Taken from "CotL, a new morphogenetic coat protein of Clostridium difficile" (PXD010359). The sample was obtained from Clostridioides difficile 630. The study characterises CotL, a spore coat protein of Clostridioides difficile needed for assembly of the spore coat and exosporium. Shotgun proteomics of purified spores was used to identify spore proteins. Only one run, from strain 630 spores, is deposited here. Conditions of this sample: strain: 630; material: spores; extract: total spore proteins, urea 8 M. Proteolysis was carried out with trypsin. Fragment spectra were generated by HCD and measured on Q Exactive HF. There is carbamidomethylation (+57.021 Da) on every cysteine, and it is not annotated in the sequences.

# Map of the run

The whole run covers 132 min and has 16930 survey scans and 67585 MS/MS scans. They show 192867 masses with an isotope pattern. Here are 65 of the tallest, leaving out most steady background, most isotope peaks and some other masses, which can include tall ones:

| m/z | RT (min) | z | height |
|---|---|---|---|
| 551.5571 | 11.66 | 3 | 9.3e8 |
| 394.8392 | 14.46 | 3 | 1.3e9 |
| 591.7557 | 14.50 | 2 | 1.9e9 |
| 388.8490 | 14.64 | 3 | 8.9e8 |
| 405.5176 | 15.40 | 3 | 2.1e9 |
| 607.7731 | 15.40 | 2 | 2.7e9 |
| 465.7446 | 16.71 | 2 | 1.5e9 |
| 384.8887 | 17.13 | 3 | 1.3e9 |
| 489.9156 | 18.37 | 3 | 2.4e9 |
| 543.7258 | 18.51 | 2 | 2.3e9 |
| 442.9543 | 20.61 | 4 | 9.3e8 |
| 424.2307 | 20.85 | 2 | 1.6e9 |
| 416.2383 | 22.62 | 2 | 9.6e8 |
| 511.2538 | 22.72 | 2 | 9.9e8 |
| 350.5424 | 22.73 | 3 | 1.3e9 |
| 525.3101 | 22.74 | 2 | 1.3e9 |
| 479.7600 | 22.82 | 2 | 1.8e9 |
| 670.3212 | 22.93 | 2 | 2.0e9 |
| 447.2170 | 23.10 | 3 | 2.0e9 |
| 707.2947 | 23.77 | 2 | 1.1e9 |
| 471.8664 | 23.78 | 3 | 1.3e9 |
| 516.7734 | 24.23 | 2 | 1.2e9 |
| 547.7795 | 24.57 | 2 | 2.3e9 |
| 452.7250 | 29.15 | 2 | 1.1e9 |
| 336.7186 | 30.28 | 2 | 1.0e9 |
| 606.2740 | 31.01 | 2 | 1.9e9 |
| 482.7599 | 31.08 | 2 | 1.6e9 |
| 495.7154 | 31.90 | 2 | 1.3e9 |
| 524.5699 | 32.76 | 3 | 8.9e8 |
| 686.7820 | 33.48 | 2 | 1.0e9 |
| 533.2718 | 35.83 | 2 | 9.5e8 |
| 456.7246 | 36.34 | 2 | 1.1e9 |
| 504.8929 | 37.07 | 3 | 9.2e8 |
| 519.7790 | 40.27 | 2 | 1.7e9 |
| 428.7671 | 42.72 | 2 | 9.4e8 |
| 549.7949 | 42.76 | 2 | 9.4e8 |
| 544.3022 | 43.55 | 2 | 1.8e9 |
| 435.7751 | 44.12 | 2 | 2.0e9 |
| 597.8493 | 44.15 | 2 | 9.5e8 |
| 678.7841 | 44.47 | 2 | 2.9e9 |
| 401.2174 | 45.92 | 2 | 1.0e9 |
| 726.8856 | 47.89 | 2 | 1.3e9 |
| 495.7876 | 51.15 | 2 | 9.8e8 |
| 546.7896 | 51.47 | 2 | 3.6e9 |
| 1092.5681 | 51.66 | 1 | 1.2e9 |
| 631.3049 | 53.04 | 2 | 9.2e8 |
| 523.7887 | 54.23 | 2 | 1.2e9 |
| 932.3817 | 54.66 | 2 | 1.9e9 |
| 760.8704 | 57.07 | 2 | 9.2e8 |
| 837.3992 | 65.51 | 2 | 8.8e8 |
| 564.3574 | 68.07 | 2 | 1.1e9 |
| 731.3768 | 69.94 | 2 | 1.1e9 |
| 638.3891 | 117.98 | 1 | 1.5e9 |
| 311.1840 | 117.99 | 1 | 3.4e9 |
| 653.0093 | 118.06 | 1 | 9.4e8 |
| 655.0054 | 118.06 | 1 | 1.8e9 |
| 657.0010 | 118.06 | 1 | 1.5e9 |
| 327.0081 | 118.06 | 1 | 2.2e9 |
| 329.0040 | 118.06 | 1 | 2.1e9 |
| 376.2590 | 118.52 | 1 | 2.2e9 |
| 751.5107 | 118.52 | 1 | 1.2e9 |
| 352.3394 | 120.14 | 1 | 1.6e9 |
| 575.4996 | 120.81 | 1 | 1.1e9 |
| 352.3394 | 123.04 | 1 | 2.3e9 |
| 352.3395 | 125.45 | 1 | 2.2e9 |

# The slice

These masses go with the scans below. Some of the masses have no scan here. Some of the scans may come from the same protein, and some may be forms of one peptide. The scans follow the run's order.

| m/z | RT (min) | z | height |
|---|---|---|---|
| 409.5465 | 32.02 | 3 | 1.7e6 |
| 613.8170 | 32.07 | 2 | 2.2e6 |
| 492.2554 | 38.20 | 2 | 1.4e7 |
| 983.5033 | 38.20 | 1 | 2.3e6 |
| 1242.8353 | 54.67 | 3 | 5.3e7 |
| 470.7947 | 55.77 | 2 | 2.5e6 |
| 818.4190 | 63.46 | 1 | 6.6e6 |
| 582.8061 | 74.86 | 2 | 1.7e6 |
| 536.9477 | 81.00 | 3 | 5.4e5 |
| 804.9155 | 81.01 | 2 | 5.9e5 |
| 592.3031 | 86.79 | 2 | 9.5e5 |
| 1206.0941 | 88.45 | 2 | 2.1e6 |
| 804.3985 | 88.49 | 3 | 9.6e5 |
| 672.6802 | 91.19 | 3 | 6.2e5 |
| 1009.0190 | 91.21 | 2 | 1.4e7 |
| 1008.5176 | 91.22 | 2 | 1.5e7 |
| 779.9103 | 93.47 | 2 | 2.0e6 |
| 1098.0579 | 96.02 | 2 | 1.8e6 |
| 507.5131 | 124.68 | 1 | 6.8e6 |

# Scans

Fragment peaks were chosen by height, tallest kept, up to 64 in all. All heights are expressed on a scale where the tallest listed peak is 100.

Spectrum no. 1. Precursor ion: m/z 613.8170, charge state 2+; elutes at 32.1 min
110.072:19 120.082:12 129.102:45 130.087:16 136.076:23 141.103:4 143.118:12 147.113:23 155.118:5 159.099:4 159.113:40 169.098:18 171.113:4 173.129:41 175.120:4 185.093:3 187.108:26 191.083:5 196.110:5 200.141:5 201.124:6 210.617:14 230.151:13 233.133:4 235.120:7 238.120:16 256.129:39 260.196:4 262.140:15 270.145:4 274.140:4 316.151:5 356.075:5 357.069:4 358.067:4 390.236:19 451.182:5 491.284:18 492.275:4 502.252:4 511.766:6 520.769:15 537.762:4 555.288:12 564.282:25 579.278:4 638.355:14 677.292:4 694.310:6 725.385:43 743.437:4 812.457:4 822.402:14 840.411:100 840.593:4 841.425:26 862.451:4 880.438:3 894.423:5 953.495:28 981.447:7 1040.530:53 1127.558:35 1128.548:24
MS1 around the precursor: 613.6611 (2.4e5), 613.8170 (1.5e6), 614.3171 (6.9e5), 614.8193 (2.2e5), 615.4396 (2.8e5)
ID: VSSIDSFTKDK
How sure: firm, 99%
Competing matches: none
Protein: Homoserine dehydrogenase (hom2, Q186D4)
Ions assigned: immonium F 120.082 | y1-H2O 129.102 | y1-NH3 130.087 | y1 147.113 | a2 159.113 | b2-H2O 169.098 | int. SI-CO 173.129 | b2 187.108 | int. SI 201.124 | int. TK 230.151 | b3-H2O 256.129 | y2 262.140 | b3 274.140 | int. SID 316.151 | y3 390.236 | int. DSFT 451.182 | y4 491.284 | b5 502.252 | y9-H2O²⁺ 511.766 | y9²⁺ 520.769 | y10²⁺ 564.282 | y5 638.355 | y6 725.385 | y7-H2O 822.402 | y7 840.411 | y8 953.495 | y9 1040.530 | y10 1127.558

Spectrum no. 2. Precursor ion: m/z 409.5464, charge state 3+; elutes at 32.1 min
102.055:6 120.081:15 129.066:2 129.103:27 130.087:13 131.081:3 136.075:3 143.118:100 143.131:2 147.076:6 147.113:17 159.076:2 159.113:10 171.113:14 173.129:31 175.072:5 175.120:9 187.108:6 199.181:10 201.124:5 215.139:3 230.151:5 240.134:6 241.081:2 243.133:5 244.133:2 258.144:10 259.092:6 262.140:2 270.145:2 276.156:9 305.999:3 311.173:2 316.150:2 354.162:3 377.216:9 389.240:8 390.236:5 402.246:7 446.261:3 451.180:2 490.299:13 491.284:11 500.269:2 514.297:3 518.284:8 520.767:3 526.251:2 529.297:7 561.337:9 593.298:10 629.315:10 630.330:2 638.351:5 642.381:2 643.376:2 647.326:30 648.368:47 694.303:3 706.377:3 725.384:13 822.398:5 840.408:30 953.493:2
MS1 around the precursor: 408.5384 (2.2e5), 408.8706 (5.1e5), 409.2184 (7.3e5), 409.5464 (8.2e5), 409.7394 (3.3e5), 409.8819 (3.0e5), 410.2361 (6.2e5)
Same neutral mass as scan 1, at another charge and at about the same time. Shared peaks include that scan's y2, y3, y4, y5, y6, y7, y8 and y9²⁺.
ID: VSSIDSFTKDK
How sure: firm, 99%
Competing matches: none
Protein: Homoserine dehydrogenase (hom2, Q186D4)
Ions assigned: immonium F 120.081 | y1-H2O 129.103 | y1-NH3 130.087 | y1 147.113 | a2 159.113 | b2 187.108 | y2-H2O 244.133 | y2 262.140 | int. SID 316.150 | y3 390.236 | int. DSFT 451.180 | y4 491.284 | y9²⁺ 520.767 | y5 638.351 | y6 725.384 | y7-H2O 822.398 | y7 840.408 | y8 953.493
Probably mixed in: GISALTTR [z=2] - b2 171.113 | y1 175.120 | b3 258.144 | y3 377.216 | y4 490.299 | y5 561.337 | y6 648.368

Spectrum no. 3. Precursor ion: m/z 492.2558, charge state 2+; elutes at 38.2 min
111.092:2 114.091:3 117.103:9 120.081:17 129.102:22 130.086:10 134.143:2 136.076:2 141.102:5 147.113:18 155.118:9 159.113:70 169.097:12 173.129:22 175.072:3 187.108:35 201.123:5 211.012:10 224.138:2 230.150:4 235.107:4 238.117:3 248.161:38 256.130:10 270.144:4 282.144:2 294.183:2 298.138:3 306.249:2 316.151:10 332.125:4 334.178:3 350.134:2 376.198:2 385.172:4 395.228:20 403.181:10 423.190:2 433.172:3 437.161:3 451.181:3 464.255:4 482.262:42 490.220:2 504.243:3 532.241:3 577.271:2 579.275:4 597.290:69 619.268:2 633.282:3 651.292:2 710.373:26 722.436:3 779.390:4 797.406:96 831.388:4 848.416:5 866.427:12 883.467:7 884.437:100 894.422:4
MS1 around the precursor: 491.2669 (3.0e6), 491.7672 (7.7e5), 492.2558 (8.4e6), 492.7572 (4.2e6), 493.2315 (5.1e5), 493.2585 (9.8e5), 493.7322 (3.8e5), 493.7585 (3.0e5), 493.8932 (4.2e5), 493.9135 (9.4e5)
Compared with scan 2, the neutral mass is about 243.12 Da lighter. Shared peaks include scan 2's b2 and y1. Shifted by that mass: scan 2's y4 to 248.161 (y2 here), y5 to 395.228 (y3 here), y6 to 482.262 (y4 here), y7 to 597.290 (y5 here), y8 to 710.373 (y6 here).
ID: VSSIDSFTK
How sure: firm, 99%
Competing matches: none
Protein: Homoserine dehydrogenase (hom2, Q186D4)
Ions assigned: immonium F 120.081 | y1-H2O 129.102 | y1-NH3 130.086 | y1 147.113 | a2 159.113 | b2-H2O 169.097 | int. SI-CO 173.129 | int. SS 175.072 | b2 187.108 | int. SI 201.123 | y2-H2O 230.150 | int. SF 235.107 | y2 248.161 | b3-H2O 256.130 | int. SID-H2O 298.138 | int. SID 316.151 | int. DSF-H2O 332.125 | int. DSF 350.134 | y3 395.228 | int. SSID 403.181 | int. DSFT 451.181 | y4-H2O 464.255 | y4 482.262 | y5-H2O 579.275 | y5 597.290 | y6 710.373 | y7-H2O 779.390 | y7 797.406 | y8-H2O 866.427 | y8 884.437

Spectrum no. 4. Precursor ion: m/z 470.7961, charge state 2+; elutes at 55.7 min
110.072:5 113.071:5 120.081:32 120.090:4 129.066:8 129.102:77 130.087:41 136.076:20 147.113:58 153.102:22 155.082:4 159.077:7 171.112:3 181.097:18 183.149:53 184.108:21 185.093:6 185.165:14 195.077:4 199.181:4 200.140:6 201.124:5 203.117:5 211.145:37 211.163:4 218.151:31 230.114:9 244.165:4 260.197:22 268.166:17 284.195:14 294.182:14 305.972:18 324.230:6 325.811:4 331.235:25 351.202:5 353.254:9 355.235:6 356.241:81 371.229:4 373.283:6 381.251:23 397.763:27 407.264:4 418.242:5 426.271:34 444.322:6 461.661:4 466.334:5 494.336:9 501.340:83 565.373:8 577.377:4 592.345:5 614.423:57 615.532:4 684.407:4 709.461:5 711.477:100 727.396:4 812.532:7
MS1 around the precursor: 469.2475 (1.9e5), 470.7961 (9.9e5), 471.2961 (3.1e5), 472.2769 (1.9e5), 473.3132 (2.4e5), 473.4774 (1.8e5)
ID: AGTPIGILAK
How sure: firm, 99%
Competing matches: none
Protein: Uncharacterized protein (CD630_16420, Q186J5)
Ions assigned: b2 129.066 | y1-H2O 129.102 | y1-NH3 130.087 | y1 147.113 | int. GT 159.077 | int. IG 171.112 | int. PI-CO 183.149 | y2-H2O 200.140 | y2-NH3 201.124 | int. PI 211.145 | y2 218.151 | b3 230.114 | int. PIG 268.166 | int. IGI 284.195 | y3 331.235 | int. GILA 355.235 | y7²⁺ 356.241 | int. PIGI 381.251 | y8-H2O²⁺ 397.763 | y9-H2O²⁺ 426.271 | y4 444.322 | int. PIGIL 494.336 | y5 501.340 | int. PIGILA 565.373 | b7-H2O 592.345 | y6 614.423 | y7 711.477 | y8 812.532

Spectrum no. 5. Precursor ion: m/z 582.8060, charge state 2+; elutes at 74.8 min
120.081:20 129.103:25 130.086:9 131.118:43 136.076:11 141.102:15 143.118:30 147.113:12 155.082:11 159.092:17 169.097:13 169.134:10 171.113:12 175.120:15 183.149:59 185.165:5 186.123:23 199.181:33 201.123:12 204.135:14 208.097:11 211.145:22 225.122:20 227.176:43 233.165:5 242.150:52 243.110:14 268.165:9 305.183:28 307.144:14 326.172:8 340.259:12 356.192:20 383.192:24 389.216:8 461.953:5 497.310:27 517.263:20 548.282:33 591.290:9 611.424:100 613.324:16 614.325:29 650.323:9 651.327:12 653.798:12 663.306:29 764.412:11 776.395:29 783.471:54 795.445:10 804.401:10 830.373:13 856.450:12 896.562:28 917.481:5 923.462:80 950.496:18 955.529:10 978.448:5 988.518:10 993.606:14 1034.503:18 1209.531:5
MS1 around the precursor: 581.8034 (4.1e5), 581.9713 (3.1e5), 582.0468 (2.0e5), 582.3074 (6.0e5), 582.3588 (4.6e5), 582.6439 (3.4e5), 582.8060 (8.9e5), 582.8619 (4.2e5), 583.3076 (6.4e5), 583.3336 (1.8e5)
ID: IQFLDGWTGK
How sure: firm, 99%
Competing matches: none
Protein: Uncharacterized protein (CD630_16420, Q186J5)
Ions assigned: immonium F 120.081 | y1-H2O 129.103 | y1-NH3 130.086 | y1 147.113 | immonium W 159.092 | y2-H2O 186.123 | y2 204.135 | b2-NH3 225.122 | b2 242.150 | y3 305.183 | b3 389.216 | y9-H2O²⁺ 517.263 | y5 548.282 | y6 663.306 | y7 776.395 | y8 923.462 | y9-NH3 1034.503

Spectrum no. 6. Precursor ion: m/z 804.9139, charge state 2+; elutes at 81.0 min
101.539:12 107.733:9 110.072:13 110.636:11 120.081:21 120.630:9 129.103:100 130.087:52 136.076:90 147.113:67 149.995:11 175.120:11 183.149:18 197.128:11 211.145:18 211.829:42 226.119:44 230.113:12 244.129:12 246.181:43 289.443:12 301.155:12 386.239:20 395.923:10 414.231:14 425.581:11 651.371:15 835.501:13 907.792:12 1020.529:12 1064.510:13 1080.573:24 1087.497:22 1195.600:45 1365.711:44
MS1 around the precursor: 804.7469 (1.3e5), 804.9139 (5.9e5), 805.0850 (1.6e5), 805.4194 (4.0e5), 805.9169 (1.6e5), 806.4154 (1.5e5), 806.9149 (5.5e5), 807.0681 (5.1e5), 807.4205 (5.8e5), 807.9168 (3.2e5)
ID: DKGIDMNAIEYIVK
How sure: good, 90%
Competing matches: none
Protein: Uncharacterized protein (CD630_16420, Q186J5)
Ions assigned: y1-H2O 129.103 | y1-NH3 130.087 | immonium Y 136.076 | y1 147.113 | b2-H2O 226.119 | b2 244.129 | y2 246.181 | b3 301.155 | a4 386.239 | b4 414.231 | y5 651.371 | y7 835.501 | y9 1080.573 | b10 1087.497 | y10 1195.600 | y12 1365.711

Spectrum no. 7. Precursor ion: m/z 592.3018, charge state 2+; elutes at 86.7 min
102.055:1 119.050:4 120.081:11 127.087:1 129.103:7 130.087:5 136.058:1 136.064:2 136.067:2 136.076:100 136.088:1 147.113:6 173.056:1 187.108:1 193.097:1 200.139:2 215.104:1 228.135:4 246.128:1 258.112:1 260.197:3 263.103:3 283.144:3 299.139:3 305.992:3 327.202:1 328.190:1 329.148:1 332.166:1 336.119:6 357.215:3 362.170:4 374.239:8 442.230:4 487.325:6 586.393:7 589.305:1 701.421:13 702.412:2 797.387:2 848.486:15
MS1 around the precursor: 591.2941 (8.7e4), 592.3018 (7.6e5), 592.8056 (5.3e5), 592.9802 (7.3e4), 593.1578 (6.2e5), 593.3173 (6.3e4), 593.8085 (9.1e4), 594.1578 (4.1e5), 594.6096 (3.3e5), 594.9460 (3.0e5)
ID: DGYFDVLNIK
How sure: firm, 99%
Competing matches: none
Protein: Uncharacterized protein (CD630_16420, Q186J5)
Ions assigned: immonium F 120.081 | y1-H2O 129.103 | y1-NH3 130.087 | immonium Y 136.076 | y1 147.113 | b2 173.056 | int. DV-CO 187.108 | int. LN-CO 200.139 | int. DV 215.104 | int. LN 228.135 | y2 260.197 | int. FD 263.103 | int. VLN 327.202 | b3 336.119 | y3-NH3 357.215 | int. FDV 362.170 | y3 374.239 | int. DVLN 442.230 | y4 487.325 | y5 586.393 | y6 701.421 | y7 848.486

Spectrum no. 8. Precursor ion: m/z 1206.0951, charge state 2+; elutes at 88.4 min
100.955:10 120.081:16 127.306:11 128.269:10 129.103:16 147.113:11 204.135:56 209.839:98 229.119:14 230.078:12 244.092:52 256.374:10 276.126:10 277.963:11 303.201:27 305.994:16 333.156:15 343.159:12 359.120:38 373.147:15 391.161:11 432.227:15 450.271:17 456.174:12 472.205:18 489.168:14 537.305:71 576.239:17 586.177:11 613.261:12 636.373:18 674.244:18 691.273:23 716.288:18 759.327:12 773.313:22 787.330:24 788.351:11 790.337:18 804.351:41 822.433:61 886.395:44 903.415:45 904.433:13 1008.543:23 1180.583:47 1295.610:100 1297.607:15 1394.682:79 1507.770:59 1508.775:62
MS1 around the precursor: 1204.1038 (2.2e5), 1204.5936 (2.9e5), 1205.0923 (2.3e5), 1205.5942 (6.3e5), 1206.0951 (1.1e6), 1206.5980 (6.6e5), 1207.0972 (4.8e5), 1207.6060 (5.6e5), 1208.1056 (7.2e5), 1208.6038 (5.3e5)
ID: IDNEFNAVIVN(+0.98)GDSVGEVSFVGK via the M+1 peak
How sure: good, 90%
Competing matches: none
Protein: Homoserine dehydrogenase (hom2, Q186D4)
Ions assigned: immonium F 120.081 | y1-H2O 129.103 | y1 147.113 | y2 204.135 | b2 229.119 | int. DN 230.078 | int. NE 244.092 | y3 303.201 | int. FNA 333.156 | b3 343.159 | int. DNE 359.120 | int. NEF 391.161 | int. FNAV 432.227 | y4 450.271 | b4 472.205 | y5 537.305 | y6 636.373 | b6-NH3 716.288 | b7-NH3 787.330 | b7 804.351 | y8 822.433 | b8-NH3 886.395 | b8 903.415 | y10 1008.543 | y12 1180.583 | y13 1295.610 | y14 1394.682 | y15 1507.770 | y15 13C 1508.775

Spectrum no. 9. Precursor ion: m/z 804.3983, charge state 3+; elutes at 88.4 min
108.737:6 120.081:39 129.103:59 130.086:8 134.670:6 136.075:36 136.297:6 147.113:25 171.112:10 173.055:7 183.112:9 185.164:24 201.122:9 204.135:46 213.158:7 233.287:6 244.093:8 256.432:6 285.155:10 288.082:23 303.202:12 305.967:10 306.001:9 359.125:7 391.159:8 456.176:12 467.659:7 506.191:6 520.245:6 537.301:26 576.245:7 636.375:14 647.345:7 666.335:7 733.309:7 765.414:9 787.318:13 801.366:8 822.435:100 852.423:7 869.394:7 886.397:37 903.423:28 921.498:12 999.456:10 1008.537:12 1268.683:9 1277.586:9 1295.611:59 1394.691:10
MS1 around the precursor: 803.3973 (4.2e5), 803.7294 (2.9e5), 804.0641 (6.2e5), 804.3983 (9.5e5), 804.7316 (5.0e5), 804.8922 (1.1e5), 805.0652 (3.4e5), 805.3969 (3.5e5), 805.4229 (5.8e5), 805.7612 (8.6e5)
ID: IDNEFNAVIVN(+0.98)GDSVGEVSFVGK via the M+1 peak
How sure: good, 90%
Competing matches: none
Protein: Homoserine dehydrogenase (hom2, Q186D4)
Ions assigned: immonium F 120.081 | y1-H2O 129.103 | y1-NH3 130.086 | y1 147.113 | int. AV 171.112 | int. N(+0.98)G 173.055 | int. VI-CO 185.164 | a2 201.122 | y2 204.135 | int. VI 213.158 | int. NE 244.093 | int. NAV 285.155 | int. N(+0.98)GD 288.082 | y3 303.202 | int. NEF 391.159 | int. DNEF 506.191 | y5 537.301 | y6 636.375 | b6 733.309 | y7 765.414 | b7-NH3 787.318 | y8 822.435 | b8-NH3 886.397 | b8 903.423 | y9 921.498 | y10 1008.537 | y13-H2O 1277.586 | y13 1295.611 | y14 1394.691

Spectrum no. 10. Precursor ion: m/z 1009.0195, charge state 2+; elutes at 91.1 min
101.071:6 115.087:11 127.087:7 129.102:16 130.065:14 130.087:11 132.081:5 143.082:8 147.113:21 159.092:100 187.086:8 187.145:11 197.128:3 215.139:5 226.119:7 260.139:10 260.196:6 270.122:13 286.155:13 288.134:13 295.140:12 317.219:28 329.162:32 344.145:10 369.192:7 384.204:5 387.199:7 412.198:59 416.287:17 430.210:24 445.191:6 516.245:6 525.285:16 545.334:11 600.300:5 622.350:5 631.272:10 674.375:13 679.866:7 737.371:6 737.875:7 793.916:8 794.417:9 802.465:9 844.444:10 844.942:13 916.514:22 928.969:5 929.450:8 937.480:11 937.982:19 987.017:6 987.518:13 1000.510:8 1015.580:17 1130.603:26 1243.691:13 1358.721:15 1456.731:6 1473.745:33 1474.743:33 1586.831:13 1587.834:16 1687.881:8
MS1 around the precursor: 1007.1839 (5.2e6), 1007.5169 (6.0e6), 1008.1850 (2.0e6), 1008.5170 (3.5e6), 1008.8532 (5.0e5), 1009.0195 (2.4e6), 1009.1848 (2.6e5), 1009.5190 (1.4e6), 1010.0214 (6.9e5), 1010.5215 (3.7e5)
ID: DISNLIEEEGNKERELK via the M+1 peak
How sure: firm, 98%
Competing matches: none
Protein: Uncharacterized protein (CD630_16420, Q186J5)
Ions assigned: y1-H2O 129.102 | y1-NH3 130.087 | y1 147.113 | y2 260.196 | y4 545.334 | y5 674.375 | y12²⁺ 737.371 | y12²⁺ 13C 737.875 | y13²⁺ 793.916 | y13²⁺ 13C 794.417 | y6 802.465 | y7 916.514 | y12-NH3 1456.731 | y12 1473.745 | y12 13C 1474.743 | y13 1586.831 | y13 13C 1587.834

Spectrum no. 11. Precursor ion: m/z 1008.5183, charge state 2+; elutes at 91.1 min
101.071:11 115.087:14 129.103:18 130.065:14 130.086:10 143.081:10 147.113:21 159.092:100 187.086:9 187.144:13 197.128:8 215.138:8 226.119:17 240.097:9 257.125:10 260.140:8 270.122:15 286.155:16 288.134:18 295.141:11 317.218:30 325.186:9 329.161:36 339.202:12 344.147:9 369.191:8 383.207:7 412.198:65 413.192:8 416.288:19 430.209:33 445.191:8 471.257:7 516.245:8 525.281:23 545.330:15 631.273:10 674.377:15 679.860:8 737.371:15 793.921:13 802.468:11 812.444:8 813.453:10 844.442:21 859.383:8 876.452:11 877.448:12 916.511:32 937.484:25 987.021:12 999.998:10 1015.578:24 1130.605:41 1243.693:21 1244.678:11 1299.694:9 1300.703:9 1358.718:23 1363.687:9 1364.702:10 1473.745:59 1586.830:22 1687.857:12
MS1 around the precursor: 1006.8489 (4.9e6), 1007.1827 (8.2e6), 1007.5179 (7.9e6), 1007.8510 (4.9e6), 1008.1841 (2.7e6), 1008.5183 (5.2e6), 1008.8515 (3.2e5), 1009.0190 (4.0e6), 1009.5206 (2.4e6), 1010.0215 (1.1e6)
ID: DISNLIEEEGNKERELK
How sure: good, 90%
Competing matches: none
Protein: Uncharacterized protein (CD630_16420, Q186J5)
Ions assigned: y1-H2O 129.103 | y1-NH3 130.086 | y1 147.113 | y4 545.330 | y5 674.377 | y12²⁺ 737.371 | y13²⁺ 793.921 | y6 802.468 | y7 916.511 | prec-NH3²⁺ 999.998 | y12 1473.745 | y13 1586.830

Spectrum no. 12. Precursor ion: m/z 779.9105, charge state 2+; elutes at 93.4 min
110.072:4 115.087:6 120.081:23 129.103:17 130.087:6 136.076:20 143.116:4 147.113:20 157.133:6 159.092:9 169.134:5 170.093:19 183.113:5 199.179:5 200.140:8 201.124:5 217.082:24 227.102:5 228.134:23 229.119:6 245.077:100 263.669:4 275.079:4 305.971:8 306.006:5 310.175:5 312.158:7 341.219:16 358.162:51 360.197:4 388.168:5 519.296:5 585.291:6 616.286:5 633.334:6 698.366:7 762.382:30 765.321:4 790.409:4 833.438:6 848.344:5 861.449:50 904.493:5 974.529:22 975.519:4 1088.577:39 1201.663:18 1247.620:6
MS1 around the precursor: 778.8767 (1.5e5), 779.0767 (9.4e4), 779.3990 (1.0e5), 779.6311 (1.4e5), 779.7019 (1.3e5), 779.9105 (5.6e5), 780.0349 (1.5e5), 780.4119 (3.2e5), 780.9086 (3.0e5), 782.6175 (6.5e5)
ID: DEILNIVENCLVK
How sure: firm, 99%
Competing matches: none
Protein: Homoserine dehydrogenase (hom2, Q186D4)
Ions assigned: y1-H2O 129.103 | y1-NH3 130.087 | y1 147.113 | int. LN-CO 200.140 | int. VE-CO 201.124 | a2 217.082 | int. LN 228.134 | int. VE 229.119 | b2 245.077 | int. NC 275.079 | int. ILN 341.219 | b3 358.162 | int. NCL 388.168 | y4 519.296 | b5 585.291 | y5 633.334 | b6 698.366 | y6 762.382 | y7 861.449 | y8 974.529 | y9 1088.577 | y10 1201.663

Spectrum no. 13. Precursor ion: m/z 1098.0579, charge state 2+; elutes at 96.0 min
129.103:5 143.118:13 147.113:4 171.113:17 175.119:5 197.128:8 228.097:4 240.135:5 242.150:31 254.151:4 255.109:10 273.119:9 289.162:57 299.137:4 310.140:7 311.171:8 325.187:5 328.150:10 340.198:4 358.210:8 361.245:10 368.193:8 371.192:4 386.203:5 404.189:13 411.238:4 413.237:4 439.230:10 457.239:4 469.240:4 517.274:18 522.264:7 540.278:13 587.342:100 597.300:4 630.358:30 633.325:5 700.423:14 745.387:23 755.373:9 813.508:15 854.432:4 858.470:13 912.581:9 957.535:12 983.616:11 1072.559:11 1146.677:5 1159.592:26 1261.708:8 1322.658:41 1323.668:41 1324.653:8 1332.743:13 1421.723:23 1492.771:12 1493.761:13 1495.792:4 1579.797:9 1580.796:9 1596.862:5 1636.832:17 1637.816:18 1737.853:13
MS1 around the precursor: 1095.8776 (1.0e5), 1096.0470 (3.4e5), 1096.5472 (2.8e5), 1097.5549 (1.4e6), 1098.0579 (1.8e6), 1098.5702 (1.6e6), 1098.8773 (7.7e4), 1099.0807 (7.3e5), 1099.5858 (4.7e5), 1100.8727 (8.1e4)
ID: GAGSLATGSAVYSDVIDIIDNR via the M+1 peak
How sure: firm, 99%
Competing matches: none
Protein: Homoserine dehydrogenase (hom2, Q186D4)
Ions assigned: int. AV-CO 143.118 | int. AV 171.113 | y1 175.119 | b4-H2O 255.109 | b4 273.119 | y2 289.162 | a5 358.210 | b5-H2O 368.193 | b5 386.203 | y3 404.189 | b6-H2O 439.230 | b6 457.239 | y4 517.274 | b7-H2O 540.278 | b8-H2O 597.300 | y5 630.358 | y6 745.387 | b10-H2O 755.373 | b11-H2O 854.432 | y7 858.470 | y8 957.535 | y9 1072.559 | y10 1159.592 | y11 1322.658 | y11 13C 1323.668 | y12 1421.723 | y13 1492.771 | y14 1579.797 | y14 13C 1580.796 | y15 1636.832 | y16 1737.853

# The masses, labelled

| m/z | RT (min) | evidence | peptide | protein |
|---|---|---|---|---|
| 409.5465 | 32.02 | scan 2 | VSSIDSFTKDK | hom2 |
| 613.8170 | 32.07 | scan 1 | VSSIDSFTKDK | hom2 |
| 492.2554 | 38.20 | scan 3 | VSSIDSFTK | hom2 |
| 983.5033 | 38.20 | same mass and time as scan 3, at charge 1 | VSSIDSFTK | hom2 |
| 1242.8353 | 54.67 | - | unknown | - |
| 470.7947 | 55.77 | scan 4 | AGTPIGILAK | Uncharacterized protein (Q186J5) |
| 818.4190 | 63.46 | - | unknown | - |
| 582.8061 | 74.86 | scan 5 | IQFLDGWTGK | Uncharacterized protein (Q186J5) |
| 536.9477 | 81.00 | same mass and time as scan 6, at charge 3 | DKGIDMNAIEYIVK | Uncharacterized protein (Q186J5) |
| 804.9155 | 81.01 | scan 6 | DKGIDMNAIEYIVK | Uncharacterized protein (Q186J5) |
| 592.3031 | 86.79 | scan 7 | DGYFDVLNIK | Uncharacterized protein (Q186J5) |
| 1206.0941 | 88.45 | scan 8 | IDNEFNAVIVN(+0.98)GDSVGEVSFVGK via the M+1 peak | hom2 |
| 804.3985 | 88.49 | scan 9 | IDNEFNAVIVN(+0.98)GDSVGEVSFVGK via the M+1 peak | hom2 |
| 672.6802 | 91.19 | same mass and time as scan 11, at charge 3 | DISNLIEEEGNKERELK | Uncharacterized protein (Q186J5) |
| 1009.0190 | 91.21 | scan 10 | DISNLIEEEGNKERELK via the M+1 peak | Uncharacterized protein (Q186J5) |
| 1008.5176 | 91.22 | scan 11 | DISNLIEEEGNKERELK | Uncharacterized protein (Q186J5) |
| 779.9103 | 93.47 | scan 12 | DEILNIVENCLVK | hom2 |
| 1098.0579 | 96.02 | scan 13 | GAGSLATGSAVYSDVIDIIDNR via the M+1 peak | hom2 |
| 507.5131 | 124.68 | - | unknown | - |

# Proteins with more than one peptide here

- Scans 1, 2, 3, 8, 9, 12 and 13: 5 peptides of Homoserine dehydrogenase (hom2, Q186D4). These scans cover residues 270-325 and 348-360 of its 405 residues.
- Scans 4, 5, 6, 7, 10 and 11: 5 peptides of Uncharacterized protein (CD630_16420, Q186J5). These scans cover residues 18-34, 97-106, 127-140, 147-156 and 279-288 of its 362 residues.